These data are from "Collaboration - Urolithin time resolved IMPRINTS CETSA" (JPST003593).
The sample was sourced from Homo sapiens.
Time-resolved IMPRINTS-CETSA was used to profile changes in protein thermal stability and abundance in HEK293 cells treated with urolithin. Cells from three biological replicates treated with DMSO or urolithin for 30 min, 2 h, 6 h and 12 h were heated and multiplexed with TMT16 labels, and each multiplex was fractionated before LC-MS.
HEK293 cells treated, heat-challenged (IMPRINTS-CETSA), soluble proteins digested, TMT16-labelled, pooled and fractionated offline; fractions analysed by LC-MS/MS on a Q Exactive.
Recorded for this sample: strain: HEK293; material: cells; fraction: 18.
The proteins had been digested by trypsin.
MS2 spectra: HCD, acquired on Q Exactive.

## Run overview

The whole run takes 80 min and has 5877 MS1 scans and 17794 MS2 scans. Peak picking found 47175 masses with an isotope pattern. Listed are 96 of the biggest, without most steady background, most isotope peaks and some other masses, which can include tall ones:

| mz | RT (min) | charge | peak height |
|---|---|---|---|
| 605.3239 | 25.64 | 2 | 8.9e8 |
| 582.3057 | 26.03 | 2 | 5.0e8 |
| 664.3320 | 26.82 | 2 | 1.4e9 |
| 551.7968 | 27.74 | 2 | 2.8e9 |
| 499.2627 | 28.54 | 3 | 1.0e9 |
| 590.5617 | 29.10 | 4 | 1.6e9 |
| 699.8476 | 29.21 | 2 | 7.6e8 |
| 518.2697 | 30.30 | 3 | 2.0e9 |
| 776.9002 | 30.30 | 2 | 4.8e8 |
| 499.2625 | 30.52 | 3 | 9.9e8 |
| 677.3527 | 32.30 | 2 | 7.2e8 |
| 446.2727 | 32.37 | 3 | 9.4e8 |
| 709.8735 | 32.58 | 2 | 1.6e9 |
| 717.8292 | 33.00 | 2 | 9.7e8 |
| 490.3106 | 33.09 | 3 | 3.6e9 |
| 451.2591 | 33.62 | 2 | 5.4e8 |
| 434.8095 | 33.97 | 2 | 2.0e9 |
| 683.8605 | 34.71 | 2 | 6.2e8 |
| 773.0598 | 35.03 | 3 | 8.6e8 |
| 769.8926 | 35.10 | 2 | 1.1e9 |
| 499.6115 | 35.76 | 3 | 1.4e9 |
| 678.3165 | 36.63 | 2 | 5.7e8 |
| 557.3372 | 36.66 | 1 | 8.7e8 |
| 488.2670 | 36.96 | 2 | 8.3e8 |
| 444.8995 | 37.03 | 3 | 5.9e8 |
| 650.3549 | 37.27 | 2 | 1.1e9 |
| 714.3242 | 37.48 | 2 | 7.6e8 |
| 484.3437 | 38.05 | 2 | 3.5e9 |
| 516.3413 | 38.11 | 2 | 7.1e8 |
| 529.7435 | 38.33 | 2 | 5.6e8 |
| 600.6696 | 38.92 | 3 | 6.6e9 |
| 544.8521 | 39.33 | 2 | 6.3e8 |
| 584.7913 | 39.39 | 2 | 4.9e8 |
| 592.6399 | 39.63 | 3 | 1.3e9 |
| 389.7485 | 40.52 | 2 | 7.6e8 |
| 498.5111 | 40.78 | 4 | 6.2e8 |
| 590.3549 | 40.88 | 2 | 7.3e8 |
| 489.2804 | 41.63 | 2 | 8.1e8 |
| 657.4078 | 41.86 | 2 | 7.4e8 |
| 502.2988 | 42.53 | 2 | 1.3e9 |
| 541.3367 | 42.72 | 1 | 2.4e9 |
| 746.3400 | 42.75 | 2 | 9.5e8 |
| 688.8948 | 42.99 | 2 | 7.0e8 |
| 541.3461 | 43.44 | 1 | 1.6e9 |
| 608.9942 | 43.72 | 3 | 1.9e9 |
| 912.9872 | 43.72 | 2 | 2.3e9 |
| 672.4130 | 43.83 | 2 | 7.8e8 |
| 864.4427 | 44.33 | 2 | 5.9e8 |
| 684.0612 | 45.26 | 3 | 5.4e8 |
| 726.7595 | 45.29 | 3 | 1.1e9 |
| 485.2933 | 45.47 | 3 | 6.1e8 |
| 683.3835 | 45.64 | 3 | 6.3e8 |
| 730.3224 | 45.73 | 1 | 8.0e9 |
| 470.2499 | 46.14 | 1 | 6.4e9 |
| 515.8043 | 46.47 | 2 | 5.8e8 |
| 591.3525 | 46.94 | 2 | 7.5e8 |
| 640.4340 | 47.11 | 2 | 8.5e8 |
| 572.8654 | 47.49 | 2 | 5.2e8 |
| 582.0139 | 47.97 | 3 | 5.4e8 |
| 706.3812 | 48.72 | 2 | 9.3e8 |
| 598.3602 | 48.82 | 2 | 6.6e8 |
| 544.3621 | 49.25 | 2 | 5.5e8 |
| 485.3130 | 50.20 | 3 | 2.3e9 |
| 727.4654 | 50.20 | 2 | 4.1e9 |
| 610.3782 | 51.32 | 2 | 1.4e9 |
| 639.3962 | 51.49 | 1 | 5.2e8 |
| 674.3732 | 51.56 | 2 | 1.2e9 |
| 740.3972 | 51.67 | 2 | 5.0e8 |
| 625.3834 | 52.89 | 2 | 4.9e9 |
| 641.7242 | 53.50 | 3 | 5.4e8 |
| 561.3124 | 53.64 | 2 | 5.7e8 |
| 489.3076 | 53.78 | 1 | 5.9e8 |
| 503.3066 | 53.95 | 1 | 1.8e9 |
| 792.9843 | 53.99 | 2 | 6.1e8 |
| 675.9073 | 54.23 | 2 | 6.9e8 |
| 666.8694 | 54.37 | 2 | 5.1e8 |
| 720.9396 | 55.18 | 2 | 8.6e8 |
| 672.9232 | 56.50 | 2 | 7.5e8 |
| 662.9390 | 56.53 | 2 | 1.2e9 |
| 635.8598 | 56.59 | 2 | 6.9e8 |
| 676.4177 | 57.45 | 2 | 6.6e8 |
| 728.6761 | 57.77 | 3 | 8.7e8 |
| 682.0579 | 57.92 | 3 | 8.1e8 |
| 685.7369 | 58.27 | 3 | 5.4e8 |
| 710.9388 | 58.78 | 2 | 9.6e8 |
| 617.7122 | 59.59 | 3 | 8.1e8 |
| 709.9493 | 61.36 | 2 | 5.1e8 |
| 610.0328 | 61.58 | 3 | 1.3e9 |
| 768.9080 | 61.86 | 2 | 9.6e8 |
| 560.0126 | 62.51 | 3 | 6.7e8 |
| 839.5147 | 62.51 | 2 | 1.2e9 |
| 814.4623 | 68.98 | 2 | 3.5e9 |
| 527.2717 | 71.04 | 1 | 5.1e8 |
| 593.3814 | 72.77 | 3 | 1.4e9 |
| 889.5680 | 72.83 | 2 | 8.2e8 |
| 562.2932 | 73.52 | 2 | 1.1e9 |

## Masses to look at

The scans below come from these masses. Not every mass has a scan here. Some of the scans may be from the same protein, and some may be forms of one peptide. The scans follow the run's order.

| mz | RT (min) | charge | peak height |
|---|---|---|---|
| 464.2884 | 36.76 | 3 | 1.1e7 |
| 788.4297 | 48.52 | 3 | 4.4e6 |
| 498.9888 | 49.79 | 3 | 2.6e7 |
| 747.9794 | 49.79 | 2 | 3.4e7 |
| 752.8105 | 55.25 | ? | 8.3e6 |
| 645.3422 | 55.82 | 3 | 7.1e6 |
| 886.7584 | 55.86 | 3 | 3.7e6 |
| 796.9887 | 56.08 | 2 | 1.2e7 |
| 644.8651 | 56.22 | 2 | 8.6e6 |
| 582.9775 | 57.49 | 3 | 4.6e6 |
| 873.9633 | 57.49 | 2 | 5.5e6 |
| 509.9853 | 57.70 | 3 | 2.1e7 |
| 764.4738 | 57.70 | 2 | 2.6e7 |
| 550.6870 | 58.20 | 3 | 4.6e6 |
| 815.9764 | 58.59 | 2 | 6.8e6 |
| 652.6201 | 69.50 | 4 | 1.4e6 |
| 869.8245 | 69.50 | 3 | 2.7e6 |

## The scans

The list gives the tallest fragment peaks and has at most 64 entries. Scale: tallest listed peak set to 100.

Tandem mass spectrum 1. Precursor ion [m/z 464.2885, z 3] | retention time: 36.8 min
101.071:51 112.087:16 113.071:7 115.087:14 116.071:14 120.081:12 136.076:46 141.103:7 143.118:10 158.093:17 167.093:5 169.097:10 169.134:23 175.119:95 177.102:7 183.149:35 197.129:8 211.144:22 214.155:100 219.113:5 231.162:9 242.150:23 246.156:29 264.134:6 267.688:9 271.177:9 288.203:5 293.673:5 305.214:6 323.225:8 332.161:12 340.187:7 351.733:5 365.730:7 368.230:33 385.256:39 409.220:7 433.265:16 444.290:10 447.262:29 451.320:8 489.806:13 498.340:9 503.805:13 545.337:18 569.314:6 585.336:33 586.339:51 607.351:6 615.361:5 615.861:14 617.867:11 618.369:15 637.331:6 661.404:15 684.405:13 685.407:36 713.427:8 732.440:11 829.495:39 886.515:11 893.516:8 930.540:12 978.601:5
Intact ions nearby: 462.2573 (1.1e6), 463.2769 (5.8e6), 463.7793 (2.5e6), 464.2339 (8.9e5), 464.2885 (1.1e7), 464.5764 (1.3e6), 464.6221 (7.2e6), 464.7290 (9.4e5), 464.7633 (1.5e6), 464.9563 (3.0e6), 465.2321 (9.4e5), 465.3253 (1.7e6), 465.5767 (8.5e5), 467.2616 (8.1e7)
Peptide candidates:
  [+304.2071]-RTPAYIPIR (99%)
Fragment assignments: 112.087 is imm(R-NH3) | 136.076 is imm(Y) | 158.093 is y1-NH3 | 175.119 is y1 | 231.162 is b1++ | 271.177 is y2-NH3 | 288.203 is y2 | 305.214 is cleaved tag | 332.161 is internal PAY | 365.730 is b4++ | 368.230 is y3-NH3 | 385.256 is y3 | 447.262 is b5++ | 498.340 is y4 | 503.805 is b6++ | 545.337 is b2-NH3 | 661.404 is y5 | 713.427 is b4-NH3 | 732.440 is y6 | 829.495 is y7 | 893.516 is b5 | 930.540 is y8

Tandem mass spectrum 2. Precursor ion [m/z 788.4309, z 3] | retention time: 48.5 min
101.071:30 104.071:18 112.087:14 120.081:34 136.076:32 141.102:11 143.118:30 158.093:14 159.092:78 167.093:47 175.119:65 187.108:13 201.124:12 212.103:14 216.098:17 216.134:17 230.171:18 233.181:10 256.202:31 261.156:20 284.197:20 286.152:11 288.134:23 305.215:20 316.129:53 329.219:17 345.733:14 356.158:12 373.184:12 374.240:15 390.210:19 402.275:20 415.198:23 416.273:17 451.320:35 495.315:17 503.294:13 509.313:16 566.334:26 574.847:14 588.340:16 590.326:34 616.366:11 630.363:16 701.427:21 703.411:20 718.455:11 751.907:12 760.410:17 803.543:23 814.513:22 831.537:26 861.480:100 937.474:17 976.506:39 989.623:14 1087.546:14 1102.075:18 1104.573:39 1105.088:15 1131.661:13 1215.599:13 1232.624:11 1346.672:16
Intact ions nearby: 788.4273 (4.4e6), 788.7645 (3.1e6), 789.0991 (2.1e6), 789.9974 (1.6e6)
Peptide candidates:
  [+304.2071]-RGSLLWNQQDGTLSLSQR (99%)
Fragment assignments: 101.071 is imm(Q) | 112.087 is imm(R-NH3) | 158.093 is y1-NH3 | 159.092 is imm(W) | 175.119 is y1 | 201.124 is internal SL | 216.098 is internal SQ | 286.152 is y2-NH3 | 305.215 is cleaved tag | 373.184 is y3-NH3 | 390.210 is y3 | 416.273 is b5++ | 503.294 is y4 | 509.313 is b6++ | 566.334 is b7++ | 588.340 is b3-NH3 | 590.326 is y5 | 630.363 is b8++ | 701.427 is b4-NH3 | 703.411 is y6 | 718.455 is b4 | 751.907 is b10++ | 803.543 is a5 | 814.513 is b5-NH3 | 831.537 is b5 | 861.480 is y8 | 976.506 is y9 | 1087.546 is y10-NH3 | 1104.573 is y10 | 1131.661 is b7 | 1215.599 is y11-NH3 | 1232.624 is y11 | 1346.672 is y12

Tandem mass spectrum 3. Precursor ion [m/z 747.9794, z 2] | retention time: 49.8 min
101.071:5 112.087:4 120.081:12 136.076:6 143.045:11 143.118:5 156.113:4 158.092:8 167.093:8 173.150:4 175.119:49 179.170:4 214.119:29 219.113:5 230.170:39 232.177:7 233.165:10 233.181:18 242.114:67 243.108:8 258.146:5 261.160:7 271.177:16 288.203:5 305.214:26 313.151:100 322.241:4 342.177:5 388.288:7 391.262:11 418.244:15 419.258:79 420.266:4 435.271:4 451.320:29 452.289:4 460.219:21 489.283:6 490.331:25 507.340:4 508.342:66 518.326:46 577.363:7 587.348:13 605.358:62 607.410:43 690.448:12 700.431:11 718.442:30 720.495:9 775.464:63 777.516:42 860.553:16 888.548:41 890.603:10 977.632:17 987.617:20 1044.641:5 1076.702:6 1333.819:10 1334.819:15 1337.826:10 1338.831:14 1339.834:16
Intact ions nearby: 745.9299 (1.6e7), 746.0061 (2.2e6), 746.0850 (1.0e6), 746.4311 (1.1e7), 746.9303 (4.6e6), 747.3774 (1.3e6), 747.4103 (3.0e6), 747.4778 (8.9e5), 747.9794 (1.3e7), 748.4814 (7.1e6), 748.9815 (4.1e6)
Peptide candidates:
  [+304.2071]-NVSIGIVGK[+304.2071] (99%)
Fragment assignments: 258.146 is internal SIG | 305.214 is cleaved tag | 391.262 is a1 | 419.258 is b1 | 451.320 is y1 | 490.331 is a2 | 508.342 is y2 | 518.326 is b2 | 577.363 is a3 | 587.348 is b3-H2O | 605.358 is b3 | 607.410 is y3 | 690.448 is a4 | 700.431 is b4-H2O | 718.442 is b4 | 720.495 is y4 | 775.464 is b5 | 777.516 is y5 | 860.553 is a6 | 888.548 is b6 | 890.603 is y6 | 977.632 is y7 | 987.617 is b7 | 1044.641 is b8 | 1076.702 is y8

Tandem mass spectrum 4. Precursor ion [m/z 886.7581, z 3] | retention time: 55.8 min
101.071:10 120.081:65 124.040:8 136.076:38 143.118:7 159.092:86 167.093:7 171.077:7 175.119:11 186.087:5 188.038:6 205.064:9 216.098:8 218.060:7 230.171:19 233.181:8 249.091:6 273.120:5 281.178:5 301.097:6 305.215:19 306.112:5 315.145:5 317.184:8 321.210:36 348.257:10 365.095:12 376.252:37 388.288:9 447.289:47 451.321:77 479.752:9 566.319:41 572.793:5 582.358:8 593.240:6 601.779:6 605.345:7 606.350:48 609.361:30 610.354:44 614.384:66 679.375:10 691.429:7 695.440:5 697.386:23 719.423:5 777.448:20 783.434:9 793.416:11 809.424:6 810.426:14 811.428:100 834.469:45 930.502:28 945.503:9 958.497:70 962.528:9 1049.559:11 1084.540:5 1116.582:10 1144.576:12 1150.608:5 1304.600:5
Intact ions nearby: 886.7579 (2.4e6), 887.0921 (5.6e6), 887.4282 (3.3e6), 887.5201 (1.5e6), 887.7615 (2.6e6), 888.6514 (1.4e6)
Peptide candidates:
  [+304.2071]-AAYSNFWC[+57.0215]GM[+15.9949]TSQGYYK[+304.2071] (99%)
Fragment assignments: 101.071 is imm(Q) | 120.081 is imm(F) | 136.076 is imm(Y) | 159.092 is imm(W) | 186.087 is internal QG | 205.064 is internal GM[+15.9949] | 216.098 is internal SQ | 218.060 is internal C[+57.0215]G | 249.091 is internal M[+15.9949]T | 273.120 is internal SQG | 305.215 is cleaved tag | 306.112 is internal GM[+15.9949]T | 348.257 is a1 | 365.095 is internal C[+57.0215]GM[+15.9949] | 376.252 is b1 | 447.289 is b2 | 451.321 is y1 | 582.358 is a3 | 610.354 is b3 | 614.384 is y2 | 679.375 is b4-H2O | 697.386 is b4 | 777.448 is y3 | 783.434 is a5 | 793.416 is b5-H2O | 811.428 is b5 | 834.469 is y4 | 930.502 is a6 | 945.503 is y5-NH3 | 958.497 is b6 | 962.528 is y5 | 1049.559 is y6 | 1116.582 is a7 | 1144.576 is b7 | 1150.608 is y7 | 1304.600 is b8

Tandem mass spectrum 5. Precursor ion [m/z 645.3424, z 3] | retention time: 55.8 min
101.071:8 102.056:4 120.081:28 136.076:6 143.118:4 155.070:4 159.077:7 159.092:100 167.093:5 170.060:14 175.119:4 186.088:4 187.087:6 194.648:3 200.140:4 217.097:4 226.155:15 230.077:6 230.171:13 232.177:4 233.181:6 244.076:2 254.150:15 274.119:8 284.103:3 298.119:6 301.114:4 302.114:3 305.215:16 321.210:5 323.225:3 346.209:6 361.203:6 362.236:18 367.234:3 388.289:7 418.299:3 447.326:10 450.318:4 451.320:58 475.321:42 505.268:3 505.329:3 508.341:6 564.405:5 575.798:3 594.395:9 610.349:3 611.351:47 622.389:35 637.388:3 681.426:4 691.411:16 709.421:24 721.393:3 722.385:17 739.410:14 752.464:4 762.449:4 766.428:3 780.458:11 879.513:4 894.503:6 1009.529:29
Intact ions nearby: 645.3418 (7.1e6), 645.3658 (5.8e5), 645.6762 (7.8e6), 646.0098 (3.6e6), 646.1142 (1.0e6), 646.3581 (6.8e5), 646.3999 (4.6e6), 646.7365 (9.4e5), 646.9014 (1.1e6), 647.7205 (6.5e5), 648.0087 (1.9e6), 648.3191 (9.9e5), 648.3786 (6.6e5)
Peptide candidates:
  [+304.2071]-GLFSANDWQC[+57.0215]K[+304.2071] (99%)
Fragment assignments: 101.071 is imm(Q) | 120.081 is imm(F) | 159.077 is internal SA | 159.092 is imm(W) | 186.088 is internal AN | 230.077 is internal ND | 274.119 is internal DW-CO | 301.114 is internal AND | 302.114 is internal DW | 305.215 is cleaved tag | 362.236 is b1 | 447.326 is a2 | 451.320 is y1 | 475.321 is b2 | 594.395 is a3 | 611.351 is y2 | 622.389 is b3 | 681.426 is a4 | 691.411 is b4-H2O | 709.421 is b4 | 722.385 is y3-NH3 | 739.410 is y3 | 752.464 is a5 | 762.449 is b5-H2O | 780.458 is b5 | 894.503 is b6 | 1009.529 is b7

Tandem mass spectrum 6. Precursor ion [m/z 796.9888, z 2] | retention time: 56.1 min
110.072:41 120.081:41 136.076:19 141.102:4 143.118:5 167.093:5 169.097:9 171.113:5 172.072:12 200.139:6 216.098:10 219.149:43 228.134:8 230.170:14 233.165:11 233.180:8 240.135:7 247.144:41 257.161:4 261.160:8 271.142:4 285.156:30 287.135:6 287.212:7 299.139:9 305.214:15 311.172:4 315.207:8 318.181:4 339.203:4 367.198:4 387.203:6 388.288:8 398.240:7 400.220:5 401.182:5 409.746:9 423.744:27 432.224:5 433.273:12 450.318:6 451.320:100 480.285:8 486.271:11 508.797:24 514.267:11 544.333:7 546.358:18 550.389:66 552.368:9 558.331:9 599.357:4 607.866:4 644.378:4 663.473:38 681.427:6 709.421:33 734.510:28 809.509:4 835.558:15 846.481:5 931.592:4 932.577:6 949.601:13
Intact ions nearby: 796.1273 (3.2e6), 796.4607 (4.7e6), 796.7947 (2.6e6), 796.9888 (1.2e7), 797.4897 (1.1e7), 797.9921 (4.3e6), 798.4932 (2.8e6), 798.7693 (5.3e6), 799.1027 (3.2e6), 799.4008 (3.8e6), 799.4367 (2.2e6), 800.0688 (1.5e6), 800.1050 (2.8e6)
Peptide candidates:
  VFIGNLNTALVK[+304.2071] (50%)
  VFIGNLNTAIVK[+304.2071] (50%)
Fragment assignments for the first candidate: 120.081 is imm(F) | 143.118 is internal IG-CO | 171.113 is internal IG | 172.072 is internal GN | 200.139 is internal NL-CO | 216.098 is internal NT | 219.149 is a2 | 228.134 is internal NL | 233.165 is internal FI-CO | 247.144 is b2 | 261.160 is internal FI | 285.156 is internal IGN | 287.135 is internal NTA | 305.214 is cleaved tag | 318.181 is internal FIG | 398.240 is internal IGNL | 400.220 is internal LNTA | 432.224 is internal FIGN | 451.320 is y1 | 514.267 is b5-NH3 | 550.389 is y2 | 644.378 is b6 | 663.473 is y3 | 734.510 is y4 | 835.558 is y5 | 931.592 is y6-H2O | 932.577 is y6-NH3 | 949.601 is y6

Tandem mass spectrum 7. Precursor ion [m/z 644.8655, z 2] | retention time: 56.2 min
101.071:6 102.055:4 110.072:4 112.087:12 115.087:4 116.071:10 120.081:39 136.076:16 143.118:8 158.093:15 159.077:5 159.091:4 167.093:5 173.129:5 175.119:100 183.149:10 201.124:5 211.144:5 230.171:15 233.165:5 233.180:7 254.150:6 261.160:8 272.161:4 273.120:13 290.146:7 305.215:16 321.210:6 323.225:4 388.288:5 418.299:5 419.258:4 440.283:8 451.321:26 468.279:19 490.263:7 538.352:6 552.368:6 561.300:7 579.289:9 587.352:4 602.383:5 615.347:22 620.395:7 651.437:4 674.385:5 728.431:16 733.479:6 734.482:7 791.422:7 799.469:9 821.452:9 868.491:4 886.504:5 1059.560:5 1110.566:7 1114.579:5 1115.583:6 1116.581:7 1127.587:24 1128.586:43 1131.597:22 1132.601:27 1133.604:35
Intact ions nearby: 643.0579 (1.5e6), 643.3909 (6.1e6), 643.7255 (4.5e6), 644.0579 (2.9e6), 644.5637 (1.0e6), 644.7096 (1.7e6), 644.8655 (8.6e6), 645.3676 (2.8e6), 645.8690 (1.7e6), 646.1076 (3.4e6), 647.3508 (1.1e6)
Peptide candidates:
  [+304.2071]-YFLASLDR (99%)
Fragment assignments: 112.087 is imm(R-NH3) | 120.081 is imm(F) | 136.076 is imm(Y) | 158.093 is y1-NH3 | 159.077 is internal AS | 173.129 is internal SL-CO | 175.119 is y1 | 201.124 is internal SL | 233.165 is internal FL-CO | 254.150 is internal LAS-H2O | 261.160 is internal FL | 272.161 is internal LAS | 273.120 is y2-NH3 | 290.146 is y2 | 305.215 is cleaved tag | 440.283 is a1 | 468.279 is b1 | 490.263 is y4 | 561.300 is y5 | 587.352 is a2 | 615.347 is b2 | 674.385 is y6 | 728.431 is b3 | 799.469 is b4 | 821.452 is y7 | 868.491 is b5-H2O | 886.504 is b5

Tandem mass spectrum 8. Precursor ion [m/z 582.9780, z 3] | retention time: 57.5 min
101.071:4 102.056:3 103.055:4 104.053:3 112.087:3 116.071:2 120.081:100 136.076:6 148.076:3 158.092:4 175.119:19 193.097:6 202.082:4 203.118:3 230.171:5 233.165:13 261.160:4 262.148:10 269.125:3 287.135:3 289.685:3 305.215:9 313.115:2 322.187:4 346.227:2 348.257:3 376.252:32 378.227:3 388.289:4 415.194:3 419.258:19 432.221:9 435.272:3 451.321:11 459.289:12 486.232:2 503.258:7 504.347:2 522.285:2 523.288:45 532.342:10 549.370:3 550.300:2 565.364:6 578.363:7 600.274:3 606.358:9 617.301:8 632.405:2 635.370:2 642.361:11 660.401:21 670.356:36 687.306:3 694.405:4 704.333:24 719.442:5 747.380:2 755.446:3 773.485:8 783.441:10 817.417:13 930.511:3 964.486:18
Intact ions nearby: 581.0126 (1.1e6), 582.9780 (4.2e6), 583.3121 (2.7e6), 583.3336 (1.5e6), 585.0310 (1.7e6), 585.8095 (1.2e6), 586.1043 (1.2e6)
Peptide candidates:
  [+304.2071]-AM[+15.9949]FIFLSNAGAER (99%)
Fragment assignments: 102.056 is imm(E) | 104.053 is imm(M) | 112.087 is imm(R-NH3) | 120.081 is imm(F) | 158.092 is y1-NH3 | 175.119 is y1 | 202.082 is internal SN | 233.165 is internal FI-CO | 261.160 is internal FI | 287.135 is y2-NH3 | 305.215 is cleaved tag | 348.257 is a1 | 376.252 is b1 | 415.194 is y4-NH3 | 432.221 is y4 | 459.289 is b2-CH4SO | 486.232 is y5-NH3 | 503.258 is y5 | 523.288 is b2 | 600.274 is y6-NH3 | 606.358 is b3-CH4SO | 617.301 is y6 | 642.361 is a3 | 670.356 is b3 | 687.306 is y7-NH3 | 704.333 is y7 | 719.442 is b4-CH4SO | 755.446 is a4 | 783.441 is b4 | 817.417 is y8 | 930.511 is b5 | 964.486 is y9

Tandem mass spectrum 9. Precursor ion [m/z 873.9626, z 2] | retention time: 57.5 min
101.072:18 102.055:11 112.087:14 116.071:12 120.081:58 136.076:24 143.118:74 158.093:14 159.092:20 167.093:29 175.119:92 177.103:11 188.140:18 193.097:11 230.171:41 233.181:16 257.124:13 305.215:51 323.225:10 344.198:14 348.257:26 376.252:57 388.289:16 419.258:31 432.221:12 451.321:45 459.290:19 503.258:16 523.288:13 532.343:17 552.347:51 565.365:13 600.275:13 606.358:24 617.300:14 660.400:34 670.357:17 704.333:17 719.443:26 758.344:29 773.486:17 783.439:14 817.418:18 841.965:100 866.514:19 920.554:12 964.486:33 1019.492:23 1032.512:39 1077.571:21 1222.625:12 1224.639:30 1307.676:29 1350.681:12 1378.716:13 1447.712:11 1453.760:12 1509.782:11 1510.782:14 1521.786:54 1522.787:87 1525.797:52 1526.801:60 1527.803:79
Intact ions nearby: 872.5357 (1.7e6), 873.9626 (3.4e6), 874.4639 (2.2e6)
Same neutral mass as scan 8, at another charge and at about the same time. Shared peaks include that scan's b4, y1, y4, y5, y6, y7, y8 and y9.
Peptide candidates:
  [+304.2071]-AM[+15.9949]FIFLSNAGAER (99%)
Fragment assignments: 102.055 is imm(E) | 112.087 is imm(R-NH3) | 120.081 is imm(F) | 158.093 is y1-NH3 | 175.119 is y1 | 305.215 is cleaved tag | 348.257 is a1 | 376.252 is b1 | 432.221 is y4 | 459.290 is b2-CH4SO | 503.258 is y5 | 523.288 is b2 | 600.275 is y6-NH3 | 606.358 is b3-CH4SO | 617.300 is y6 | 670.357 is b3 | 704.333 is y7 | 719.443 is b4-CH4SO | 783.439 is b4 | 817.418 is y8 | 841.965 is precursor-CH4SO++ | 866.514 is b5-CH4SO | 964.486 is y9 | 1077.571 is y10 | 1224.639 is y11 | 1307.676 is y12-CH4SO

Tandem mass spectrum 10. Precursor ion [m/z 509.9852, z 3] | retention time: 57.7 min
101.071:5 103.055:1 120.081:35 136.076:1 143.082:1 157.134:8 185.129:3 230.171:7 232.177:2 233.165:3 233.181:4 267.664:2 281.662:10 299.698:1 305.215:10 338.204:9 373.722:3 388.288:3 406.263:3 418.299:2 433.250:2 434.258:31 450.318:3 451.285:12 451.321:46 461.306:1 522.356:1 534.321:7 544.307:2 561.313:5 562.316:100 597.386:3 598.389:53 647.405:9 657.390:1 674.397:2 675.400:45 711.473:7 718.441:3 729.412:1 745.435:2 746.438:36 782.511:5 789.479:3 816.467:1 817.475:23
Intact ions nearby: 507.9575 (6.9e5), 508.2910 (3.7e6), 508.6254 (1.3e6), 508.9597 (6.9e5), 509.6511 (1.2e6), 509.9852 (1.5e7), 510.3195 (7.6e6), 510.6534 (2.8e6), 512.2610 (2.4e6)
Peptide candidates:
  [+304.2071]-EQLAAIFK[+304.2071] (99%)
Fragment assignments: 101.071 is imm(Q) | 120.081 is imm(F) | 143.082 is internal AA | 157.134 is internal LA-CO | 185.129 is internal LA | 299.698 is y2++ | 305.215 is cleaved tag | 406.263 is a1 | 434.258 is b1 | 451.321 is y1 | 534.321 is a2 | 544.307 is b2-H2O | 562.316 is b2 | 598.389 is y2 | 647.405 is a3 | 657.390 is b3-H2O | 675.400 is b3 | 711.473 is y3 | 718.441 is a4 | 729.412 is b4-NH3 | 746.438 is b4 | 782.511 is y4 | 789.479 is a5 | 817.475 is b5

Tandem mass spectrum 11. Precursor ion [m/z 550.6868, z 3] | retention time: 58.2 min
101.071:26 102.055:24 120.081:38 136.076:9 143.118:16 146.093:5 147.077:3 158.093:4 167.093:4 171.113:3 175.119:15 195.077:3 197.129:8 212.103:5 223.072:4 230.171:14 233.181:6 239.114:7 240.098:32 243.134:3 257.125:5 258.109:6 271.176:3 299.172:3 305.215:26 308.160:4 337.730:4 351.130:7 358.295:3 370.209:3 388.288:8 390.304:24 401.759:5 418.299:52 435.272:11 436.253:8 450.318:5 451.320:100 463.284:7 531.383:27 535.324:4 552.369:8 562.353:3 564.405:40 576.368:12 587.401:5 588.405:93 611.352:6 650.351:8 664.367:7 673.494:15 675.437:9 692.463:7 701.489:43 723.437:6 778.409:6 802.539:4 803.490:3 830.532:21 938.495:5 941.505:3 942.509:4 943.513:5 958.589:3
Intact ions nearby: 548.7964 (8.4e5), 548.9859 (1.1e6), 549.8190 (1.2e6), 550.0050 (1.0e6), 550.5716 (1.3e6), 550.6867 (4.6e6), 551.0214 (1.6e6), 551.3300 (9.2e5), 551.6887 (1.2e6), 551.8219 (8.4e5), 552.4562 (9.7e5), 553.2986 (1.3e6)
Peptide candidates:
  [+304.2071]-ILGLEQQLK[+304.2071] (99%)
Fragment assignments: 101.071 is imm(Q) | 102.055 is imm(E) | 143.118 is internal LG-CO | 171.113 is internal LG | 240.098 is internal EQ-H2O | 243.134 is internal LE | 257.125 is internal QQ | 258.109 is internal EQ | 305.215 is cleaved tag | 370.209 is internal QQL | 390.304 is a1 | 418.299 is b1 | 451.320 is y1 | 531.383 is b2 | 564.405 is y2 | 588.405 is b3 | 673.494 is a4 | 675.437 is y3-NH3 | 692.463 is y3 | 701.489 is b4 | 802.539 is a5 | 803.490 is y4-NH3 | 830.532 is b5 | 958.589 is b6

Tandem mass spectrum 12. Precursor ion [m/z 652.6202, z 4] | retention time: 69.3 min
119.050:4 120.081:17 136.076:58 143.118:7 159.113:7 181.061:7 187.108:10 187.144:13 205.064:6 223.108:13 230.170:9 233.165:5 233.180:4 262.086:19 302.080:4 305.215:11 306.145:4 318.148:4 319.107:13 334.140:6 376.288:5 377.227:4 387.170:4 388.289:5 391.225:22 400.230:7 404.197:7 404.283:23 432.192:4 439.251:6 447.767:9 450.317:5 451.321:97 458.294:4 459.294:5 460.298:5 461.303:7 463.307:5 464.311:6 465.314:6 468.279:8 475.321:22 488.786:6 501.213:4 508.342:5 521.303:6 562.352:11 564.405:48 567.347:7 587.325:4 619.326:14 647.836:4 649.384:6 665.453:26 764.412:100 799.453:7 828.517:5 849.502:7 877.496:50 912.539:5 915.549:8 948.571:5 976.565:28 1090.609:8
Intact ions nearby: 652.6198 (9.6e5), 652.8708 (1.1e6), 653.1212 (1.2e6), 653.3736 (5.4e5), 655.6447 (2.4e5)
Peptide candidates:
  [+304.2071]-VASSDLVNM[+15.9949]GISVVSYTLK[+304.2071] (99%)
Fragment assignments: 136.076 is imm(Y) | 159.113 is internal SV-CO | 187.108 is internal SV | 205.064 is internal M[+15.9949]G | 262.086 is internal NM[+15.9949] | 305.215 is cleaved tag | 318.148 is internal M[+15.9949]GI | 319.107 is internal NM[+15.9949]G | 376.288 is a1 | 404.283 is b1 | 432.192 is internal NM[+15.9949]GI | 451.321 is y1 | 475.321 is b2 | 562.352 is b3 | 564.405 is y2 | 649.384 is b4 | 665.453 is y3 | 764.412 is b5 | 828.517 is y4 | 849.502 is a6 | 877.496 is b6 | 915.549 is y5 | 948.571 is a7 | 976.565 is b7 | 1090.609 is b8

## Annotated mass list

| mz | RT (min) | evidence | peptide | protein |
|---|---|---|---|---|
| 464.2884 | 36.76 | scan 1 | [+304.2071]-RTPAYIPIR | COLGALT1 |
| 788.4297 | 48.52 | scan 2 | [+304.2071]-RGSLLWNQQDGTLSLSQR | EMC10 |
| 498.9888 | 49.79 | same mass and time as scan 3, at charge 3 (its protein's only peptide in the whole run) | [+304.2071]-NVSIGIVGK[+304.2071] | PSMA1 (rests on one peptide) |
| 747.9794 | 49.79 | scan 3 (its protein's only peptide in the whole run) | [+304.2071]-NVSIGIVGK[+304.2071] | PSMA1 (rests on one peptide) |
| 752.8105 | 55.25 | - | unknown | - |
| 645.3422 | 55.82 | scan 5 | [+304.2071]-GLFSANDWQC[+57.0215]K[+304.2071] | ZRANB2 |
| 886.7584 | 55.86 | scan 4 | [+304.2071]-AAYSNFWC[+57.0215]GM[+15.9949]TSQGYYK[+304.2071] | COLGALT1 |
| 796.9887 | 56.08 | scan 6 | VFIGNLNTALVK[+304.2071] (I or L uncertain) | RALY (or a close relative) |
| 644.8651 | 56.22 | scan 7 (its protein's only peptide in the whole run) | [+304.2071]-YFLASLDR | CTR9 (rests on one peptide) |
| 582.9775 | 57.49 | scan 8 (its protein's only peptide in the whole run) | [+304.2071]-AM[+15.9949]FIFLSNAGAER | TOR1A (rests on one peptide) |
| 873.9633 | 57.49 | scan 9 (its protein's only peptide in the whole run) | [+304.2071]-AM[+15.9949]FIFLSNAGAER | TOR1A (rests on one peptide) |
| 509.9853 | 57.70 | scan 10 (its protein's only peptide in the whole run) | [+304.2071]-EQLAAIFK[+304.2071] | MXRA7 (rests on one peptide) |
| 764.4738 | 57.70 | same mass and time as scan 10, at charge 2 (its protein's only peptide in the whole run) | [+304.2071]-EQLAAIFK[+304.2071] | MXRA7 (rests on one peptide) |
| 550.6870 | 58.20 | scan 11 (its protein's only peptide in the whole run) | [+304.2071]-ILGLEQQLK[+304.2071] | CGN (rests on one peptide) |
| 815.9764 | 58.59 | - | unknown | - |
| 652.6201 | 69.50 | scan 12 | [+304.2071]-VASSDLVNM[+15.9949]GISVVSYTLK[+304.2071] | FLOT1 |
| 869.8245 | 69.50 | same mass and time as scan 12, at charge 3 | [+304.2071]-VASSDLVNM[+15.9949]GISVVSYTLK[+304.2071] | FLOT1 |

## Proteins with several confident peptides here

- Scans 1 and 4: 2 peptides of Procollagen galactosyltransferase 1 (COLGALT1, Q8NBJ5). These scans cover residues 196-221 of its 622 residues.